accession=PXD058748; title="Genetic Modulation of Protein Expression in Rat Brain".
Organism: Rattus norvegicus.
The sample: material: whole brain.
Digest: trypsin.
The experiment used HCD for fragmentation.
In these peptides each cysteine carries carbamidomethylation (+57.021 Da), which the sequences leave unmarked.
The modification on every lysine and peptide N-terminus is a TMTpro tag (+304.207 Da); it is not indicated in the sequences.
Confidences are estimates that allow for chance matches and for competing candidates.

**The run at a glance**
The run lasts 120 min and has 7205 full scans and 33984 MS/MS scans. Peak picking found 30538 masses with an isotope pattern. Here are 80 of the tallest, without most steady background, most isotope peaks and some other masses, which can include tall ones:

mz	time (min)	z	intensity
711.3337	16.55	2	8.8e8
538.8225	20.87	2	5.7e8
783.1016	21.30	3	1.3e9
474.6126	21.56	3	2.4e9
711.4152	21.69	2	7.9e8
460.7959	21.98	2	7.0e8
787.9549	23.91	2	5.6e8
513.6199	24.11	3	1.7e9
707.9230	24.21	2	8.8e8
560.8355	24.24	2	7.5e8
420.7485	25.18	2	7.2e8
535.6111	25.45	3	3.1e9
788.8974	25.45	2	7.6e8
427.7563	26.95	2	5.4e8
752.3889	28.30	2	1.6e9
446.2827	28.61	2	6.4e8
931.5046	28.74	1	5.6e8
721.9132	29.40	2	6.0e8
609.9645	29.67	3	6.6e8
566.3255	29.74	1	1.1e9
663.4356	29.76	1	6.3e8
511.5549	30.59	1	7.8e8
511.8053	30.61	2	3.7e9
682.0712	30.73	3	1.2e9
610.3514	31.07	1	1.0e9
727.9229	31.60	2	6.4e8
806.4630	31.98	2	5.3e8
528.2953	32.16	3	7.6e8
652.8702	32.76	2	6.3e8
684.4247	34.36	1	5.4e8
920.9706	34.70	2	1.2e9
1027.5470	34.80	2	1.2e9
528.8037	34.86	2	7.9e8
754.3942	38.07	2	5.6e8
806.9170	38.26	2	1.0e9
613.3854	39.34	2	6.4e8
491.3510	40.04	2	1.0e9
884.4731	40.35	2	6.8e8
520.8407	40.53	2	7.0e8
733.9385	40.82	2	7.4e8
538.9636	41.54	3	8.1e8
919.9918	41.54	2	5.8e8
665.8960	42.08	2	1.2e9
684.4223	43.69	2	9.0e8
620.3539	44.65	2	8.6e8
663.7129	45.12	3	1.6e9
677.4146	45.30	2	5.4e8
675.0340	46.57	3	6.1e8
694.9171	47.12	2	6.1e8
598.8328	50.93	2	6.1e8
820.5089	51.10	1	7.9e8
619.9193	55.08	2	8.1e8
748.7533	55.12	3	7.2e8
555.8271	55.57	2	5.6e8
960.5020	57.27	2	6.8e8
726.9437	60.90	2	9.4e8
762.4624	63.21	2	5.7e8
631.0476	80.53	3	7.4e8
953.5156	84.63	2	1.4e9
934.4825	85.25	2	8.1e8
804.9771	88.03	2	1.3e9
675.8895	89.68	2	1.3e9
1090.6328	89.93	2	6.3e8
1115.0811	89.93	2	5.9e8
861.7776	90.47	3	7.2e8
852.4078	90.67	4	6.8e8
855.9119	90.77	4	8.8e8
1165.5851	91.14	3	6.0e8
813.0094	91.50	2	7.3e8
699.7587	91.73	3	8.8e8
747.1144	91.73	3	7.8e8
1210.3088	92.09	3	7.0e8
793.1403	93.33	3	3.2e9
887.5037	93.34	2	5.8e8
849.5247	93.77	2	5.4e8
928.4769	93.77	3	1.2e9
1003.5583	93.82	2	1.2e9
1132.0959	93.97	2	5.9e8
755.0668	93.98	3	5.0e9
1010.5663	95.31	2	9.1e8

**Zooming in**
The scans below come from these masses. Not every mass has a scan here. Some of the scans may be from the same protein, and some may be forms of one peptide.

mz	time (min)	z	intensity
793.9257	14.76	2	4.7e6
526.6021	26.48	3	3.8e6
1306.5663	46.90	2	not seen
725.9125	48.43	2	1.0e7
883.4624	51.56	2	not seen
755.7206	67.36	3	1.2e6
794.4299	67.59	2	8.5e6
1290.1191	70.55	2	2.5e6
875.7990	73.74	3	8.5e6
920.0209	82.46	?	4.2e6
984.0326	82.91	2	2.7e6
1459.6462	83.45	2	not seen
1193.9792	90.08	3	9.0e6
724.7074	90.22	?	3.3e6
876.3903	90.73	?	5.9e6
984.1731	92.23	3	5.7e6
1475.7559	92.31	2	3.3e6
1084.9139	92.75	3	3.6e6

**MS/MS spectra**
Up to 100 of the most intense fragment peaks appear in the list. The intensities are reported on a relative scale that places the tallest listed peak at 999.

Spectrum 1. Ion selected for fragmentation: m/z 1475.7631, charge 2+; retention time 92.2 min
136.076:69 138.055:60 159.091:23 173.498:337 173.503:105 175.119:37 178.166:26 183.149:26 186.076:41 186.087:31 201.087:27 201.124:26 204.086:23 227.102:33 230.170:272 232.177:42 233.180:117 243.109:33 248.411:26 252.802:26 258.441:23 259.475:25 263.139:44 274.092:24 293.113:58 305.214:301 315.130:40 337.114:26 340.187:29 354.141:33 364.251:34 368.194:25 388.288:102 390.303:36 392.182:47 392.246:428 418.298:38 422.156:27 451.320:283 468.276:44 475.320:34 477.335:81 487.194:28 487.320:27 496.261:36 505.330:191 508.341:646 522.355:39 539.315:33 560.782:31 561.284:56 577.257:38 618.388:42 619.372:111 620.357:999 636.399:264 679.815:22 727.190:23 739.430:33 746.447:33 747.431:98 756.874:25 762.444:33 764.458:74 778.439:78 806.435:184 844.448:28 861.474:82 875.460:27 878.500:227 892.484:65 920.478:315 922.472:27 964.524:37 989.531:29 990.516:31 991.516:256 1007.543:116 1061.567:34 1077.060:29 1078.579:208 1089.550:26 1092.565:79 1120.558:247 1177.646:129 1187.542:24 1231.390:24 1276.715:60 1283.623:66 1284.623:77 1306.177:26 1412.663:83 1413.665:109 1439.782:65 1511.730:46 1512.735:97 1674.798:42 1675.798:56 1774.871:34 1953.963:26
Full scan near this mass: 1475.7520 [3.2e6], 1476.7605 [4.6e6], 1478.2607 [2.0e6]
Best candidate: SLDWNAEYEVYVVAENQQGK [99%]
From: Neural cell adhesion molecule 1 (Ncam1, P13596)
Fragment assignments:
  136.08 imm. Y
  159.09 imm. W
  186.09 int. NA
  201.09 int. AE
  243.11 int. NQ
  263.14 int. VY
  293.11 int. EY
  305.21 tag ion
  315.13 int. NAE
  364.25 a1
  392.18 int. YEV
  392.25 b1
  422.16 int. EYE
  451.32 y1
  477.34 a2
  487.19 int. DWNA
  487.32 b2-H2O
  505.33 b2
  508.34 y2
  618.39 y3-H2O
  619.37 y3-NH3
  620.36 b3
  636.40 y3
  746.45 y4-H2O
  747.43 y4-NH3
  764.46 y4
  778.44 a4
  806.44 b4
  861.47 y5-NH3
  878.50 y5
  892.48 a5
  920.48 b5
  989.53 y6-H2O
  990.52 y6-NH3
  991.52 b6
  1007.54 y6
  1078.58 y7
  1092.57 a7
  1120.56 b7
  1177.65 y8
  1276.72 y9
  1283.62 b8
  1284.62 b8 isotope
  1412.66 b9
  1413.67 b9 isotope
  1439.78 y10
  1511.73 b10
  1674.80 b11
  1675.80 b11 isotope

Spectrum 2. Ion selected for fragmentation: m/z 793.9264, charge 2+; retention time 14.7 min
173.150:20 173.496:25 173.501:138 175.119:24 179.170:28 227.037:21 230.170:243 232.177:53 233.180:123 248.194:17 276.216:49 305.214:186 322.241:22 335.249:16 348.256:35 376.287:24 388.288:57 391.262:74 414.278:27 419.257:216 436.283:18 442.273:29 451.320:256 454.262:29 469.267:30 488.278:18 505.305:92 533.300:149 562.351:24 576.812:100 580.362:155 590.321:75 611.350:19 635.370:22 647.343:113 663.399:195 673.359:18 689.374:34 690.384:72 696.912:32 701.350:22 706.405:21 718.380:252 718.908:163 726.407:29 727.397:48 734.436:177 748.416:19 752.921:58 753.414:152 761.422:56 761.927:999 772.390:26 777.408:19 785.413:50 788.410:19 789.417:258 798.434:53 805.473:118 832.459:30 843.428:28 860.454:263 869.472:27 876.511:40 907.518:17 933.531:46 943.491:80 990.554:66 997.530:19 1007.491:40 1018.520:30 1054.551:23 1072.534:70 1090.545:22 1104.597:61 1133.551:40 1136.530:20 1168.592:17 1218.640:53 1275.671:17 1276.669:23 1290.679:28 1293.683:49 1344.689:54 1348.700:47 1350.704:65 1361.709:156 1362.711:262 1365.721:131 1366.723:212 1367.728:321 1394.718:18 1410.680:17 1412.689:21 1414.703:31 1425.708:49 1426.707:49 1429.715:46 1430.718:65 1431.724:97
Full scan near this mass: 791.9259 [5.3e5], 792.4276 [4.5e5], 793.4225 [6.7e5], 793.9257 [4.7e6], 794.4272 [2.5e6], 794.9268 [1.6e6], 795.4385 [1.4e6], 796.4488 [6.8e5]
Best candidate: NNGGAAAM[Oxidation]EK [99%]
From: Phosphoserine aminotransferase (Psat1, A0A0G2KAC0)
Fragment assignments:
  305.21 tag ion
  391.26 a1
  419.26 b1
  451.32 y1
  505.31 a2
  533.30 b2
  562.35 y2-H2O
  580.36 y2
  590.32 b3
  647.34 b4
  663.40 y3-CH4SO
  690.38 a5
  701.35 b5-NH3
  718.38 b5
  727.40 y3
  734.44 y4-CH4SO
  761.42 a6
  761.93 parent-CH4SO²⁺
  772.39 b6-NH3
  785.41 parent-NH3²⁺
  789.42 b6
  798.43 y4
  805.47 y5-CH4SO
  832.46 a7
  843.43 b7-NH3
  860.45 b7
  869.47 y5
  876.51 y6-CH4SO
  933.53 y7-CH4SO
  943.49 b8-CH4SO
  990.55 y8-CH4SO
  997.53 y7
  1007.49 b8
  1054.55 y8
  1072.53 b9-CH4SO
  1104.60 y9-CH4SO
  1136.53 b9
  1168.59 y9

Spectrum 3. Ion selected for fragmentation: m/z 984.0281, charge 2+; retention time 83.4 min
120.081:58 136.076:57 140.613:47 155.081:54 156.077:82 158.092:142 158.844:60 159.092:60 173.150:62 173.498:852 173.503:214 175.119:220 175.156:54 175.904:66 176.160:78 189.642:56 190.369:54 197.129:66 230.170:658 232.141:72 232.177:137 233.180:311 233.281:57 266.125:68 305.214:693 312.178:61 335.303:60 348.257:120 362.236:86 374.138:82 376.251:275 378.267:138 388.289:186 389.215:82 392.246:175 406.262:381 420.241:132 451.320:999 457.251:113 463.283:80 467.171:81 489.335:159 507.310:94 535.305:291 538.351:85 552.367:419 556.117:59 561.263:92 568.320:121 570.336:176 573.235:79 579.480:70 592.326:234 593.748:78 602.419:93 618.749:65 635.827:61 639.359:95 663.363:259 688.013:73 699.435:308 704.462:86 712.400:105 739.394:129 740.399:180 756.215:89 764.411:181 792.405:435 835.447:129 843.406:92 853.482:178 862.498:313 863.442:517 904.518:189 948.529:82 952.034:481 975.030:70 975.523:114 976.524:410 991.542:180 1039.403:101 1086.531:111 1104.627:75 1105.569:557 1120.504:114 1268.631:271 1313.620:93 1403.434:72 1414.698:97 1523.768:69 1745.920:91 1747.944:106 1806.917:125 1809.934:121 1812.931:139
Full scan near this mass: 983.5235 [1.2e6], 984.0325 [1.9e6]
Best candidate: TEQEALEYFTK [90%]
From: Phosphatidylinositol 4,5-bisphosphate 3-kinase catalytic subunit alpha isoform (Pik3ca, A0A0G2K344)
Fragment assignments:
  120.08 imm. F
  136.08 imm. Y
  305.21 tag ion
  378.27 a1
  406.26 b1
  451.32 y1
  507.31 a2
  535.31 b2
  552.37 y2
  663.36 b3
  699.44 y3
  764.41 a4
  792.41 b4
  835.45 a5
  862.50 y4
  863.44 b5
  948.53 a6
  975.03 parent-H2O²⁺
  975.52 parent-NH3²⁺
  976.52 b6
  991.54 y5
  1104.63 y6
  1105.57 b7
  1268.63 b8

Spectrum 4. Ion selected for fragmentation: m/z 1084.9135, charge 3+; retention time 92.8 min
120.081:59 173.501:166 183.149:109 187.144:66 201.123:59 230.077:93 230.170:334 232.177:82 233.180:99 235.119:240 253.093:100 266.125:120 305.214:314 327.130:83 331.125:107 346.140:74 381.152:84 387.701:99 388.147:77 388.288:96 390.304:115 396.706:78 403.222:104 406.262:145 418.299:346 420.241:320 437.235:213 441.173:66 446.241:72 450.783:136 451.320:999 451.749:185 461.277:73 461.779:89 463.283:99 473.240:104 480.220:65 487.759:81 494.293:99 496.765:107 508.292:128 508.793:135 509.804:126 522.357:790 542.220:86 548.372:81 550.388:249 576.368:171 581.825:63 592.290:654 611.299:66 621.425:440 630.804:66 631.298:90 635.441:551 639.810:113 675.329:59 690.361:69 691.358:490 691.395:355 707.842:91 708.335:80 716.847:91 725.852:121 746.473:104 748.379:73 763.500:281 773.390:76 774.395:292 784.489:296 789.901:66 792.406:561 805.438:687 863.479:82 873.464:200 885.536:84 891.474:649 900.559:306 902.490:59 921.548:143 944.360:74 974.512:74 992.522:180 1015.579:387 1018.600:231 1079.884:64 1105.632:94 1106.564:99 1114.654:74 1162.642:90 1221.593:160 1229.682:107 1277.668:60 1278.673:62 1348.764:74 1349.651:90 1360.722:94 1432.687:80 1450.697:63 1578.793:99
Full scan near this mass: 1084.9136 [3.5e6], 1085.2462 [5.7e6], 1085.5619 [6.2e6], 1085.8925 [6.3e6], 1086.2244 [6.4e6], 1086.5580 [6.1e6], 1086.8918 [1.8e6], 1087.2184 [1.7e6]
Best candidate: TGIDNPIFDTEEGIVLESPHYAVK [99%]
From: Protein PALS1 (Pals1, B4F7E7)
Fragment assignments:
  120.08 imm. F
  305.21 tag ion
  327.13 int. DNP
  406.26 b1
  451.32 y1
  461.28 y5²⁺
  463.28 b2
  473.24 int. PIFD
  509.80 y6²⁺
  548.37 a3
  550.39 y2
  576.37 b3
  621.43 y3
  691.40 b4
  784.49 y4
  805.44 b5
  902.49 b6
  921.55 y5
  1015.58 b7
  1018.60 y6
  1105.63 y7
  1162.64 b8
  1277.67 b9
  1278.67 b9 isotope

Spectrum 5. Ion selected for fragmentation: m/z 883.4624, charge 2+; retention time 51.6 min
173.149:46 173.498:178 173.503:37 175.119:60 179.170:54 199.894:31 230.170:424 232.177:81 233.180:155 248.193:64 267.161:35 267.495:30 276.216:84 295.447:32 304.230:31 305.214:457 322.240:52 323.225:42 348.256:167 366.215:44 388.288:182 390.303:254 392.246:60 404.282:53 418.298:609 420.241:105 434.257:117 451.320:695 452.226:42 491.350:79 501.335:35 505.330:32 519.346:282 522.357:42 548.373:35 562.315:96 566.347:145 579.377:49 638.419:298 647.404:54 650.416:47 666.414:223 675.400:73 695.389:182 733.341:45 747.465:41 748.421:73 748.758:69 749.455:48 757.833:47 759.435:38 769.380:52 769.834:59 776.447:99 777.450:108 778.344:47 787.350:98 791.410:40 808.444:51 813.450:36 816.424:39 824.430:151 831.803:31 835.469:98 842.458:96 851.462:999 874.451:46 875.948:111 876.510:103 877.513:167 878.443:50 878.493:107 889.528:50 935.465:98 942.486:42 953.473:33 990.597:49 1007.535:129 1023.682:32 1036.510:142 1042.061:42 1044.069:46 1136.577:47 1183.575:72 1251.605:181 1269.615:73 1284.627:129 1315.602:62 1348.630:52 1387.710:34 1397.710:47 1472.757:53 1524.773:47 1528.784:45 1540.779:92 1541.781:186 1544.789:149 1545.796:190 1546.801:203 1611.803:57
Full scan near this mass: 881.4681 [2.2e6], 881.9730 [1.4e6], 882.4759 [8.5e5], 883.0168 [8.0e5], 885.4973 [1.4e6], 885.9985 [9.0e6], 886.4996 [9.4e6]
Best candidate: LTFM[Oxidation]EEEDK [99%]
From: Dipeptidyl peptidase 3 (Dpp3, O55096)
Fragment assignments:
  305.21 tag ion
  390.30 a1
  418.30 b1
  451.32 y1
  491.35 a2
  501.34 b2-H2O
  519.35 b2
  566.35 y2
  638.42 a3
  666.41 b3
  695.39 y3
  749.46 b4-CH4SO
  813.45 b4
  824.43 y4
  851.46 parent-CH4SO²⁺
  874.45 parent-H2O²⁺
  878.49 b5-CH4SO
  935.47 y5-H2O
  942.49 b5
  953.47 y5
  1007.54 b6-CH4SO
  1036.51 y6-CH4SO
  1136.58 b7-CH4SO
  1183.58 y7-CH4SO
  1251.61 b8-CH4SO
  1284.63 y8-CH4SO
  1315.60 b8
  1348.63 y8

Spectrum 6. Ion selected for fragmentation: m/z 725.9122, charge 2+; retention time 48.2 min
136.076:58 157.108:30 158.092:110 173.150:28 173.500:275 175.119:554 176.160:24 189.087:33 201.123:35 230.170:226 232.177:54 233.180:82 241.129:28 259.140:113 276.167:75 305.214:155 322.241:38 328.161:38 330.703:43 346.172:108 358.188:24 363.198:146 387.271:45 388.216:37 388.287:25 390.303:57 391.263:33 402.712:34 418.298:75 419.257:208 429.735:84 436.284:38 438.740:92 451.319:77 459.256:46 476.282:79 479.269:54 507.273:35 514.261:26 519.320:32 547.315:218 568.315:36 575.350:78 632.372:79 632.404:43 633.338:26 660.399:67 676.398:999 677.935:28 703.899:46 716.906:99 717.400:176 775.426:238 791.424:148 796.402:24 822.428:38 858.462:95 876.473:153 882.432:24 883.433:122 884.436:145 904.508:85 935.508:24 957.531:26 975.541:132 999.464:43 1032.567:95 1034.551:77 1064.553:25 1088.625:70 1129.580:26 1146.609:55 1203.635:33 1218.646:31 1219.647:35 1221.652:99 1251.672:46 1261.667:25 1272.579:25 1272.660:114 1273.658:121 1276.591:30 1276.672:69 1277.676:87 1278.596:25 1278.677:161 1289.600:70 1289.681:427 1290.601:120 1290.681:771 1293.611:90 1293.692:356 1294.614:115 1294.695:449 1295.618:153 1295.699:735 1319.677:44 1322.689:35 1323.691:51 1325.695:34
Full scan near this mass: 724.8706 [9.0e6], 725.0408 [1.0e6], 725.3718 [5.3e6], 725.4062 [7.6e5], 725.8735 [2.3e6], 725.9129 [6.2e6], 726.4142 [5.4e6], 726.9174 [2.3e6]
Best candidate: NQIDTVLSTR [99%]
From: RCG34143 (Krt222, A6HIX3)
Fragment assignments:
  157.11 y1-H2O
  158.09 y1-NH3
  175.12 y1
  259.14 y2-NH3
  276.17 y2
  305.21 tag ion
  346.17 y3-NH3
  363.20 y3
  391.26 a1
  419.26 b1
  459.26 y4-NH3
  476.28 y4
  519.32 a2
  547.32 b2
  575.35 y5
  632.40 a3
  660.40 b3
  676.40 y6
  716.91 parent-H2O²⁺
  717.40 parent-NH3²⁺
  775.43 b4
  791.42 y7
  858.46 b5-H2O
  876.47 b5
  904.51 y8
  957.53 b6-H2O
  975.54 b6
  1032.57 y9
  1088.63 b7

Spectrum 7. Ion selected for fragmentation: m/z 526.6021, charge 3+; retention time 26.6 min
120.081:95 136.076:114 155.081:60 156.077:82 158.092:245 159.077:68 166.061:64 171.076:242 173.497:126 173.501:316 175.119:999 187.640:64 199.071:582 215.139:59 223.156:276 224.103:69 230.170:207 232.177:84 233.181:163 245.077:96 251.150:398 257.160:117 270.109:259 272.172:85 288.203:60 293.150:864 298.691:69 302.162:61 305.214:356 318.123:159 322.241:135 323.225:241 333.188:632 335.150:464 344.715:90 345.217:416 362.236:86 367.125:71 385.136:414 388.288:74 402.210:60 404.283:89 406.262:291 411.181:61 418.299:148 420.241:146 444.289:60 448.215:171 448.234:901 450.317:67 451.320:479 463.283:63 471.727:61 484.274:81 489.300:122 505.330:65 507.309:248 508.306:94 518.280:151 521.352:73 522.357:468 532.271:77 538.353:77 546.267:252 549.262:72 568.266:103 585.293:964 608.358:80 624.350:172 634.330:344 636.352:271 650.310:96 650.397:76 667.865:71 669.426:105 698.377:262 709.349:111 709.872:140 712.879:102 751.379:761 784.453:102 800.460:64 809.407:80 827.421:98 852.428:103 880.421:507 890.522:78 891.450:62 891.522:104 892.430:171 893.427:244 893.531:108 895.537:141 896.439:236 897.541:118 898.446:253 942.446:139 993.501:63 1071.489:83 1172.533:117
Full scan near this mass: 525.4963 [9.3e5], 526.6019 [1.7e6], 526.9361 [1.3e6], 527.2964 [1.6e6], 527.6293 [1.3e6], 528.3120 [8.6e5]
Best candidate: TTEDEIHICR [99%]
From: Low-density lipoprotein receptor (Ldlr, P35952)
Fragment assignments:
  158.09 y1-NH3
  175.12 y1
  293.15 y4²⁺
  305.21 tag ion
  318.12 y2-NH3
  335.15 y2
  406.26 b1
  411.18 int. HIC
  448.23 y3
  471.73 y7²⁺
  489.30 b2-H2O
  507.31 b2
  568.27 y4-NH3
  585.29 y4
  608.36 a3
  636.35 b3
  698.38 y5
  751.38 b4
  809.41 y6-H2O
  827.42 y6
  852.43 a5
  880.42 b5
  942.45 y7
  993.50 b6
  1071.49 y8
  1172.53 y9

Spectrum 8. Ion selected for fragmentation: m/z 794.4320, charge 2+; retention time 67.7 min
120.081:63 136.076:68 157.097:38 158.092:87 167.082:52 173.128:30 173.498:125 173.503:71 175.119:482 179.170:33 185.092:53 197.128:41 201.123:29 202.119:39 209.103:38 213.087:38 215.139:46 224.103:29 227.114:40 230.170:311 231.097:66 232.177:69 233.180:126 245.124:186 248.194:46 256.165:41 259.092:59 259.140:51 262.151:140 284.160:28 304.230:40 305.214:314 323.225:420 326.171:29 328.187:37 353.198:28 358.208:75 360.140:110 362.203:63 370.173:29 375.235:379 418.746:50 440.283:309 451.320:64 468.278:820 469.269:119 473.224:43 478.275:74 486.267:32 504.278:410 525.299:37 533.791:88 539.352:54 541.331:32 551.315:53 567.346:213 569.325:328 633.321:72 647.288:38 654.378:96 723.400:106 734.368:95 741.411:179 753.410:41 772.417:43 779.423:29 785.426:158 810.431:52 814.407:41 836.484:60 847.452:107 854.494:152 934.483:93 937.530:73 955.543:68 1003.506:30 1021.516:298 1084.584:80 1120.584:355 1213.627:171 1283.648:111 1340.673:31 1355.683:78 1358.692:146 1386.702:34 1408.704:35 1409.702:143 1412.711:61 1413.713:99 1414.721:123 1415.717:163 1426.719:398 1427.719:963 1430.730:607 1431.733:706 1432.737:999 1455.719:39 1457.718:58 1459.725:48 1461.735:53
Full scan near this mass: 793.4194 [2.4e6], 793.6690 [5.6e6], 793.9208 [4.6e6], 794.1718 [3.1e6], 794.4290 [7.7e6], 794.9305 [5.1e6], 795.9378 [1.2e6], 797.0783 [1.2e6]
Best candidate: YVSSLTEEISR [99%]
From: Protein ERGIC-53 (Lman1, Q62902)
Fragment assignments:
  136.08 imm. Y
  158.09 y1-NH3
  175.12 y1
  245.12 y2-NH3
  262.15 y2
  305.21 tag ion
  358.21 y3-NH3
  360.14 int. TEE
  375.24 y3
  440.28 a1
  468.28 b1
  473.22 int. LTEE
  486.27 y4-H2O
  504.28 y4
  539.35 a2
  567.35 b2
  633.32 y5
  654.38 b3
  723.40 b4-H2O
  734.37 y6
  741.41 b4
  785.43 parent-H2O²⁺
  836.48 b5-H2O
  847.45 y7
  854.49 b5
  934.48 y8
  937.53 b6-H2O
  955.54 b6
  1003.51 y9-H2O
  1021.52 y9
  1084.58 b7
  1120.58 y10
  1213.63 b8

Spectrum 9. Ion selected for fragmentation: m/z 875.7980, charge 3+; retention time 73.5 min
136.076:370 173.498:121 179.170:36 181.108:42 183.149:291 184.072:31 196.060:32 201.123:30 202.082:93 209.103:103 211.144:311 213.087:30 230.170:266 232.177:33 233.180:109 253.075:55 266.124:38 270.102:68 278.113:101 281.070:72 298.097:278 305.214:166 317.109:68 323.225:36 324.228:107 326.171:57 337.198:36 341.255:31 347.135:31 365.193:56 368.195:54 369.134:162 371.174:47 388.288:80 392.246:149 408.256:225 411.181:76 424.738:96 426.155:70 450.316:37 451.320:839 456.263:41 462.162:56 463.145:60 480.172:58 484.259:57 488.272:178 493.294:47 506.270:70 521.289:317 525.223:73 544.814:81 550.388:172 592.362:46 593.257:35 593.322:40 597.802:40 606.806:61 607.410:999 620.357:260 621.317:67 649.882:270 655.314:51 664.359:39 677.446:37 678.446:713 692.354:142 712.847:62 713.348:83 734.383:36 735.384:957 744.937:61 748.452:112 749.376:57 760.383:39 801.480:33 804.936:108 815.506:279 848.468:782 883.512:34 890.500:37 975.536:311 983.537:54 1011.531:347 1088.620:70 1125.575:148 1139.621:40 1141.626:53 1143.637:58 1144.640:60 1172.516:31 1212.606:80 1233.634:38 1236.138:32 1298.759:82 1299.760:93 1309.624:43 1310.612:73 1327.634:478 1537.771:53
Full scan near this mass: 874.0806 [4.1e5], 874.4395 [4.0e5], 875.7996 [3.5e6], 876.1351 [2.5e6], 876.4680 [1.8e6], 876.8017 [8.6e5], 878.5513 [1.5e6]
Best candidate: SEVDLYNSDPLICHAGVK [99%]
From: Monoglyceride lipase (Mgll, Q8R431)
Fragment assignments:
  136.08 imm. Y
  181.11 int. HA-CO
  183.15 int. PL-CO
  184.07 int. NS-H2O
  202.08 int. NS
  209.10 int. HA
  211.14 int. PL
  213.09 int. DP
  266.12 int. HAG
  270.10 int. CH-CO
  278.11 int. YN
  298.10 int. CH
  305.21 tag ion
  317.11 int. NSD
  324.23 int. PLI
  326.17 int. DPL
  365.19 int. HAGV
  369.13 int. CHA
  392.25 b1
  408.26 y5²⁺
  411.18 int. ICH
  426.16 int. CHAG
  451.32 y1
  480.17 int. YNSD
  484.26 int. PLIC
  488.27 y6²⁺
  493.29 a2
  521.29 b2
  544.81 y7²⁺
  550.39 y2
  592.36 a3
  607.41 y3
  620.36 b3
  621.32 int. PLICH
  649.88 y9²⁺
  678.45 y4
  692.35 int. PLICHA
  735.38 b4
  815.51 y5
  848.47 b5
  975.54 y6
  983.54 a6
  1011.53 b6
  1088.62 y7
  1125.58 b7
  1212.61 b8
  1298.76 y9
  1299.76 y9 isotope
  1309.62 b9-H2O
  1310.61 b9-NH3
  1327.63 b9
  1537.77 b11

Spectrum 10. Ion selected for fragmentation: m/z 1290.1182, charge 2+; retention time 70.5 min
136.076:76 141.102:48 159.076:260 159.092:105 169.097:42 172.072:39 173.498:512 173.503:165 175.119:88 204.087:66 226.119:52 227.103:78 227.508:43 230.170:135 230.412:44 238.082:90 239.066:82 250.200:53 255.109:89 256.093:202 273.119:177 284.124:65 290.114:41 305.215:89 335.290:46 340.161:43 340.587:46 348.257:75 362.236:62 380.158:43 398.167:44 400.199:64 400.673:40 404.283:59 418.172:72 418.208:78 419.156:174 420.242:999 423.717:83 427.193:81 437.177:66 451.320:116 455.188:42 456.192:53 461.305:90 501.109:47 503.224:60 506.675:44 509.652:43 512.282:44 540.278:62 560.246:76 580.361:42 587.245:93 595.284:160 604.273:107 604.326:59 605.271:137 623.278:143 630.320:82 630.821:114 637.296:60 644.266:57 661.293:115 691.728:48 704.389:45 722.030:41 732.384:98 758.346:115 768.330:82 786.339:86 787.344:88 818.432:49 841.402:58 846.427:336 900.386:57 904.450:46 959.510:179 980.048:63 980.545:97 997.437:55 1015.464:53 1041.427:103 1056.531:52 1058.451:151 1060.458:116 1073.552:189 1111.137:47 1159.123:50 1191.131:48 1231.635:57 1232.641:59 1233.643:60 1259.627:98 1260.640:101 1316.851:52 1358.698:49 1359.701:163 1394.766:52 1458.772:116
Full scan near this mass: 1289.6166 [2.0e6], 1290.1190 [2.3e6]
Best candidate: DPSQNINWVVPEGGGGPAYNGM[Oxidation] [80%]
From: Electron transfer flavoprotein-ubiquinone oxidoreductase, mitochondrial (Etfdh, Q6UPE1), if the peptide is right
Fragment assignments:
  136.08 imm. Y
  159.08 y2-CH4SO
  159.09 imm. W
  172.07 int. GGG
  226.12 int. GPA
  273.12 y3-CH4SO
  284.12 int. PEG
  305.22 tag ion
  398.17 int. PEGGG
  400.20 int. NWV
  420.24 b1
  427.19 int. PSQN
  455.19 int. PEGGGG
  503.22 int. PAYNG
  540.28 int. PSQNI
  604.27 y6-CH4SO
  604.33 b3
  661.29 y7-CH4SO
  704.39 a4
  732.38 b4
  818.43 a5
  846.43 b5
  959.51 b6
  1056.53 b7-NH3
  1058.45 y12-CH4SO
  1073.55 b7
  1231.64 a8
  1232.64 a8 isotope
  1233.64 a8 2nd isotope
  1259.63 b8
  1260.64 b8 isotope
  1358.70 b9

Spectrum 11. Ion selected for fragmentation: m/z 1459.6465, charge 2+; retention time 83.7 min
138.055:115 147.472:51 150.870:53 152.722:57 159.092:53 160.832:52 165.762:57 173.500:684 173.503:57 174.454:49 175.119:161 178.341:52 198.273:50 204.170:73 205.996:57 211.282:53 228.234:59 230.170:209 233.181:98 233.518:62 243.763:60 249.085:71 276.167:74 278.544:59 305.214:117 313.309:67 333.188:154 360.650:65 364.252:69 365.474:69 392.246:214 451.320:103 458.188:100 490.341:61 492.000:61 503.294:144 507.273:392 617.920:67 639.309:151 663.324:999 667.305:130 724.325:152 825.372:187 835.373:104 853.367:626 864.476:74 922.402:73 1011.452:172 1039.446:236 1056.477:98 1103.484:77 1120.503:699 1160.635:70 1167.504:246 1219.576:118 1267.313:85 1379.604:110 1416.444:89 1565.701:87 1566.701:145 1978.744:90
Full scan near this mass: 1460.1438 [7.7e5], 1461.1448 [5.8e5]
Best candidate: SDCGEWQWSVCVPTSGDCGLGTR [99%]
From: Pleiotrophin (Ptn, P63090)
Fragment assignments:
  159.09 imm. W
  175.12 y1
  276.17 y2
  305.21 tag ion
  333.19 y3
  364.25 a1
  392.25 b1
  458.19 int. PTSGD
  503.29 y5
  507.27 b2
  639.31 a3
  663.32 y6
  667.31 b3
  724.33 b4
  825.37 a5
  835.37 y8
  853.37 b5
  922.40 y9
  1011.45 a6
  1039.45 b6
  1103.48 y11-NH3
  1120.50 y11
  1167.50 b7
  1219.58 y12
  1379.60 y13
  1565.70 y15
  1566.70 y15 isotope

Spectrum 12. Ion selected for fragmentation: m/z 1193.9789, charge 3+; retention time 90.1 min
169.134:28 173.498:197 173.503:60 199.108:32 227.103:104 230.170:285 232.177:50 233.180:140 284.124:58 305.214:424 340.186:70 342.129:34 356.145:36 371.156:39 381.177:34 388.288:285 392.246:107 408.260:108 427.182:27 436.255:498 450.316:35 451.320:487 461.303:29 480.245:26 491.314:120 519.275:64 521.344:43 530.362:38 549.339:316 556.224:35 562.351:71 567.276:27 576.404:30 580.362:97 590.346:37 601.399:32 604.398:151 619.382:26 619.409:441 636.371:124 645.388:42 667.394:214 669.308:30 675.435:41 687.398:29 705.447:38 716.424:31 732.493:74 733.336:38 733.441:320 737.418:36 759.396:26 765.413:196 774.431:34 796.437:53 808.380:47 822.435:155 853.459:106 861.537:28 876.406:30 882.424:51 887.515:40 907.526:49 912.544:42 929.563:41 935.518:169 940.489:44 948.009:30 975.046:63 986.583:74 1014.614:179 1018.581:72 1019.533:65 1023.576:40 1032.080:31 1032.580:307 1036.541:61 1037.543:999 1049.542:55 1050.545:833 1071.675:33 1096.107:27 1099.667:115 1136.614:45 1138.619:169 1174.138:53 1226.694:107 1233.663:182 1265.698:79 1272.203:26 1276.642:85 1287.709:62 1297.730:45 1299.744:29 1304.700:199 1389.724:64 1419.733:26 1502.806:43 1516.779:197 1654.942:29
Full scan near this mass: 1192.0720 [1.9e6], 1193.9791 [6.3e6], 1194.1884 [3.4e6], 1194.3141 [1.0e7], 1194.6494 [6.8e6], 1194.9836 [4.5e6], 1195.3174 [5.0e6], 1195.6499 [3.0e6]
Best candidate: MISEGLDPELLEKPDAPVPSGESEK [99%]
From: WASH complex subunit 3 (Washc3, D3ZKX1)
Fragment assignments:
  199.11 int. PE-CO
  227.10 int. PE
  284.12 int. PDA
  305.21 tag ion
  340.19 int. PEL
  342.13 int. DPE
  371.16 int. PSGE
  381.18 int. PDAP
  408.26 a1
  436.26 b1
  451.32 y1
  480.25 int. PDAPV
  519.28 y7²⁺
  521.34 a2
  530.36 int. KP
  549.34 b2
  562.35 y2-H2O
  567.28 int. PVPSGE
  580.36 y2
  636.37 b3
  645.39 int. KPD
  667.39 y3
  675.44 int. LEK
  716.42 int. KPDA
  737.42 a4
  765.41 b4
  774.43 int. EKPD
  796.44 y4
  822.44 b5
  853.46 y5
  907.53 a6
  935.52 b6
  940.49 y6
  975.05 y13²⁺
  1014.61 int. PELLEK
  1019.53 y7-H2O
  1023.58 b13-H2O²⁺
  1032.58 b13²⁺
  1037.54 y7
  1050.55 b7
  1096.11 y15²⁺
  1136.61 y8
  1138.62 b15²⁺
  1174.14 b16²⁺
  1233.66 y9
  1265.70 y18²⁺
  1272.20 b18²⁺
  1276.64 b9
  1304.70 y10
  1389.72 b10
  1419.73 y11
  1502.81 b11
  1516.78 y12

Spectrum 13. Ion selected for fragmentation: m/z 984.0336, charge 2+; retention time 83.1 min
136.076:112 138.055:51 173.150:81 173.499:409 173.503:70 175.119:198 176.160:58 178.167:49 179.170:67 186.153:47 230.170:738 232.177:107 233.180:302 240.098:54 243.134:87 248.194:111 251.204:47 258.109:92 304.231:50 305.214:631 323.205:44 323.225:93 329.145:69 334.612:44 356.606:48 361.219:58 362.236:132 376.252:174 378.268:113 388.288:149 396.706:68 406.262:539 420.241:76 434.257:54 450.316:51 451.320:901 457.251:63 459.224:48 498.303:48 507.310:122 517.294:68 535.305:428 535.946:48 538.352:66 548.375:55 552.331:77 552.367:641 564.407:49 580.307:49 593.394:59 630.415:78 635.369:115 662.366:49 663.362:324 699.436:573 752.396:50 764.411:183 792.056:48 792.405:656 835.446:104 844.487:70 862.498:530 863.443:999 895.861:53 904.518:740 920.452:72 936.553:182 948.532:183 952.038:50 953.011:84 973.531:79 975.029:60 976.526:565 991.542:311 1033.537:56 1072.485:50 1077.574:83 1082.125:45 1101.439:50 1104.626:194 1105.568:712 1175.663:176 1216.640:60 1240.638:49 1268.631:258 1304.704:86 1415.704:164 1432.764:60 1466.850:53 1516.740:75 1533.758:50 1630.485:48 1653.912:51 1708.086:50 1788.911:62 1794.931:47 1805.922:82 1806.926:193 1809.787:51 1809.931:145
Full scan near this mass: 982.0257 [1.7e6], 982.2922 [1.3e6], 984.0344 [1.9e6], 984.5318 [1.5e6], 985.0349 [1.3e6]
The same precursor as scan 3 and at about the same time. The peaks in common include scan 3's b7, b8, y1, y2, y3, y4, y5 and y6.
Best candidate: TEQEALEYFTK [99%]
From: Phosphatidylinositol 4,5-bisphosphate 3-kinase catalytic subunit alpha isoform (Pik3ca, A0A0G2K344)
Fragment assignments:
  136.08 imm. Y
  240.10 int. EQ-H2O
  243.13 int. LE
  258.11 int. EQ
  305.21 tag ion
  329.15 int. QEA
  378.27 a1
  406.26 b1
  451.32 y1
  507.31 a2
  517.29 b2-H2O
  535.31 b2
  552.37 y2
  635.37 a3
  663.36 b3
  699.44 y3
  764.41 a4
  792.41 b4
  835.45 a5
  844.49 y4-H2O
  862.50 y4
  863.44 b5
  948.53 a6
  973.53 y5-H2O
  975.03 parent-H2O²⁺
  976.53 b6
  991.54 y5
  1077.57 a7
  1104.63 y6
  1105.57 b7
  1175.66 y7
  1240.64 a8
  1268.63 b8
  1304.70 y8
  1415.70 b9
  1432.76 y9
  1516.74 b10

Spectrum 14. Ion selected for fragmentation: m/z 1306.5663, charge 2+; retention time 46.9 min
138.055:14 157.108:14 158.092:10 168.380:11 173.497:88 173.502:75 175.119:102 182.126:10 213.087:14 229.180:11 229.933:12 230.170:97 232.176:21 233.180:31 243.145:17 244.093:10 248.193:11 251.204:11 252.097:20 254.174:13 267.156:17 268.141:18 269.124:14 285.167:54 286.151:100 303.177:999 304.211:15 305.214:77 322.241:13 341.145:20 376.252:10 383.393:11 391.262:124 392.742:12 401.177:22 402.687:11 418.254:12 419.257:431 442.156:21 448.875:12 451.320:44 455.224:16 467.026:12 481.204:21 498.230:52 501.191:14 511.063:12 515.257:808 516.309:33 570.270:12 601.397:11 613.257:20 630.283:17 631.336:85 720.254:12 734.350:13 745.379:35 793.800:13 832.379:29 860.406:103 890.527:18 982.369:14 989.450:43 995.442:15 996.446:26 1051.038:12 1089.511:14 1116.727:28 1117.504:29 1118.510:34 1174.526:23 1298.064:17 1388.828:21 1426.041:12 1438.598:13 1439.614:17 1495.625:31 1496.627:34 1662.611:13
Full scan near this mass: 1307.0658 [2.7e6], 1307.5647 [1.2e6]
Best candidate: NPDNDEQGPWCYTTDPDQR [99%]
From: Plasminogen (Plg, Q01177)
Fragment assignments:
  157.11 y1-H2O
  158.09 y1-NH3
  175.12 y1
  213.09 int. PD
  244.09 int. DQ
  285.17 y2-H2O
  286.15 y2-NH3
  303.18 y2
  305.21 tag ion
  341.15 int. PDQ
  391.26 a1
  401.18 y3-NH3
  419.26 b1
  442.16 int. PDND
  498.23 y4-NH3
  501.19 int. GPWC
  515.26 y4
  516.31 b2
  613.26 y5-NH3
  630.28 y5
  631.34 b3
  745.38 b4
  832.38 y7
  860.41 b5
  989.45 b6
  995.44 y8
  1089.51 a7
  1117.50 b7
  1118.51 b7 isotope
  1174.53 b8
  1298.06 parent-NH3²⁺
  1438.60 y11
  1495.63 y12
  1496.63 y12 isotope

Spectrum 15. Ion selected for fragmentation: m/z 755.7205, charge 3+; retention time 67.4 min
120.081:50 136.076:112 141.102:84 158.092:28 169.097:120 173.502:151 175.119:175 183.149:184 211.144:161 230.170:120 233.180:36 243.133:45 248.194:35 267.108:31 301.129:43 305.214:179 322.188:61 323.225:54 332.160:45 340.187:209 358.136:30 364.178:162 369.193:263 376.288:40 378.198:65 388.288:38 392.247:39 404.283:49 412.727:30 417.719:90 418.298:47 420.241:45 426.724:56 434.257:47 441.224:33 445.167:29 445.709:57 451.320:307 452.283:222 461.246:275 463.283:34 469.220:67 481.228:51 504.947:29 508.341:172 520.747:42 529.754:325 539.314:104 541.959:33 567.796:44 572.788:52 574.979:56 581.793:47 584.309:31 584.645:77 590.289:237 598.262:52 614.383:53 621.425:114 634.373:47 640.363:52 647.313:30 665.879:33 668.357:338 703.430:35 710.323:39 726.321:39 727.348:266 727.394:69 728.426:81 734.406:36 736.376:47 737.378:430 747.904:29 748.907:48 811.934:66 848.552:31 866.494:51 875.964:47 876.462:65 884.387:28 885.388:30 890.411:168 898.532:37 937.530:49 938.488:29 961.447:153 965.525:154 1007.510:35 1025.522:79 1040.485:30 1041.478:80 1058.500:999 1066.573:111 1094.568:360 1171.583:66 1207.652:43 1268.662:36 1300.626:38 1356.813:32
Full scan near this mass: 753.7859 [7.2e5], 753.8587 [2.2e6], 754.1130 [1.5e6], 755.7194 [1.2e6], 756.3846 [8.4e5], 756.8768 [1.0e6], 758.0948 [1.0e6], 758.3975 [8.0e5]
Best candidate: FSESPLEIPAYHEGASAR [99%]
From: Double zinc ribbon and ankyrin repeat-containing protein 1 (Dzank1, D4A039)
Fragment assignments:
  120.08 imm. F
  136.08 imm. Y
  141.10 int. PA-CO
  158.09 y1-NH3
  169.10 int. PA
  175.12 y1
  183.15 int. PL-CO
  211.14 int. PL
  243.13 int. LE
  267.11 int. HE
  301.13 int. YH
  305.21 tag ion
  332.16 int. PAY
  340.19 int. PLE
  364.18 y7²⁺
  445.71 y8²⁺
  452.28 b1
  461.25 y5
  469.22 int. PAYH
  481.23 y9²⁺
  520.75 y10-H2O²⁺
  529.75 y10²⁺
  539.31 b2
  590.29 y6
  598.26 int. PAYHE
  640.36 a3
  668.36 b3
  710.32 y7-NH3
  727.35 y7
  737.38 b4-H2O
  890.41 y8
  937.53 a6
  961.45 y9
  965.53 b6
  1040.49 y10-H2O
  1041.48 y10-NH3
  1058.50 y10
  1066.57 a7
  1094.57 b7
  1171.58 y11
  1207.65 b8
  1300.63 y12

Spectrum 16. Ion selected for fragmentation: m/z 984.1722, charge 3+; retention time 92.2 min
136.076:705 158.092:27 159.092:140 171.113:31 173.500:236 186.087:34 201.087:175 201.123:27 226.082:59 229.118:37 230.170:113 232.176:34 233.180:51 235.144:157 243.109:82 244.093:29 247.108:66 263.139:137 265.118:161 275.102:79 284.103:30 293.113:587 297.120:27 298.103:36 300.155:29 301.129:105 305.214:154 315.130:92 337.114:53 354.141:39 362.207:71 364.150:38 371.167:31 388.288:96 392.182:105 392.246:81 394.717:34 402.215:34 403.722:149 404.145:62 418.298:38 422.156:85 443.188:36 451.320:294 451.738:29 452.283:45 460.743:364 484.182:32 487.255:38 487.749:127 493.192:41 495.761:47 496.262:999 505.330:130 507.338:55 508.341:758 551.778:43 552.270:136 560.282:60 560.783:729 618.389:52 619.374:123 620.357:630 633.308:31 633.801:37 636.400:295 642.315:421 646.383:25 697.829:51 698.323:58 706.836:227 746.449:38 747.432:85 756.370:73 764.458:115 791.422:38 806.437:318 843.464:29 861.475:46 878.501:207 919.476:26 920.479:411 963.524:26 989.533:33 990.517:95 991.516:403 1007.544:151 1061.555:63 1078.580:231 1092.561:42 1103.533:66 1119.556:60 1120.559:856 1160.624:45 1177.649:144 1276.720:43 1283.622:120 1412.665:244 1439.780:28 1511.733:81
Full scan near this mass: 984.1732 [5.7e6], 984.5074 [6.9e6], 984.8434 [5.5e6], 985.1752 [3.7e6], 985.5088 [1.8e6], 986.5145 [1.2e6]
Same neutral mass as scan 1, in a different charge state and at about the same time. Shared peaks include scan 1's y3, y4, y5, y6, y7, y8, y9 and y10.
Best candidate: SLDWNAEYEVYVVAENQQGK [99%]
From: Neural cell adhesion molecule 1 (Ncam1, P13596)
Fragment assignments:
  136.08 imm. Y
  158.09 int. NA-CO
  159.09 imm. W
  171.11 int. VA
  186.09 int. NA
  201.09 int. AE
  201.12 int. LD-CO
  226.08 int. EN-H2O
  229.12 int. LD
  235.14 int. VY-CO
  243.11 int. NQ
  244.09 int. EN
  263.14 int. VY
  265.12 int. EY-CO
  275.10 int. EY-H2O
  293.11 int. EY
  297.12 int. NAE-H2O
  300.16 int. VAE
  301.13 int. WN
  305.21 tag ion
  315.13 int. NAE
  362.21 int. VYV
  364.15 int. AEY
  371.17 int. NQQ
  392.18 int. YEV
  392.25 b1
  404.15 int. EYE-H2O
  422.16 int. EYE
  443.19 int. AENQ
  451.32 y1
  493.19 int. AEYE
  495.76 y6-NH3²⁺
  505.33 b2
  508.34 y2
  618.39 y3-H2O
  619.37 y3-NH3
  620.36 b3
  636.40 y3
  746.45 y4-H2O
  747.43 y4-NH3
  764.46 y4
  806.44 b4
  861.48 y5-NH3
  878.50 y5
  920.48 b5
  963.52 a6
  989.53 y6-H2O
  990.52 y6-NH3
  991.52 b6
  1007.54 y6
  1061.56 y7-NH3
  1078.58 y7
  1092.56 a7
  1103.53 b7-NH3
  1120.56 b7
  1160.62 y8-NH3
  1177.65 y8
  1276.72 y9
  1283.62 b8
  1412.67 b9
  1439.78 y10
  1511.73 b10

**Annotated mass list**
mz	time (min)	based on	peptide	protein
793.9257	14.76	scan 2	NNGGAAAM[Oxidation]EK	Psat1
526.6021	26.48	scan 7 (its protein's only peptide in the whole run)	TTEDEIHICR	Ldlr (rests on one peptide)
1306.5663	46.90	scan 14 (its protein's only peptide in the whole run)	NPDNDEQGPWCYTTDPDQR	Plg (rests on one peptide)
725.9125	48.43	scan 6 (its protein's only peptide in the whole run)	NQIDTVLSTR	Krt222 (rests on one peptide)
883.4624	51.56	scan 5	LTFM[Oxidation]EEEDK	Dpp3
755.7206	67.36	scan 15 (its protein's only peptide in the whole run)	FSESPLEIPAYHEGASAR	Dzank1 (rests on one peptide)
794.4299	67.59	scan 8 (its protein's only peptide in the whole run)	YVSSLTEEISR	Lman1 (rests on one peptide)
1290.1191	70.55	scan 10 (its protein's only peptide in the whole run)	DPSQNINWVVPEGGGGPAYNGM[Oxidation] (uncertain)	Etfdh, if the peptide is right (rests on one peptide)
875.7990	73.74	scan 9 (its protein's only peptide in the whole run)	SEVDLYNSDPLICHAGVK	Mgll (rests on one peptide)
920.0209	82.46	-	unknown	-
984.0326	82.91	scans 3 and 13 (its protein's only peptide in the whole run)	TEQEALEYFTK	Pik3ca (rests on one peptide)
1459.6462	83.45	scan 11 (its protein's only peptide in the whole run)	SDCGEWQWSVCVPTSGDCGLGTR	Ptn (rests on one peptide)
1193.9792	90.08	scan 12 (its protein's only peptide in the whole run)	MISEGLDPELLEKPDAPVPSGESEK	Washc3 (rests on one peptide)
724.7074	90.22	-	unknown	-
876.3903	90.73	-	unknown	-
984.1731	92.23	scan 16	SLDWNAEYEVYVVAENQQGK	Ncam1
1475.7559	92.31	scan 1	SLDWNAEYEVYVVAENQQGK	Ncam1
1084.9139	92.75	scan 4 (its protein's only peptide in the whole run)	TGIDNPIFDTEEGIVLESPHYAVK	Pals1 (rests on one peptide)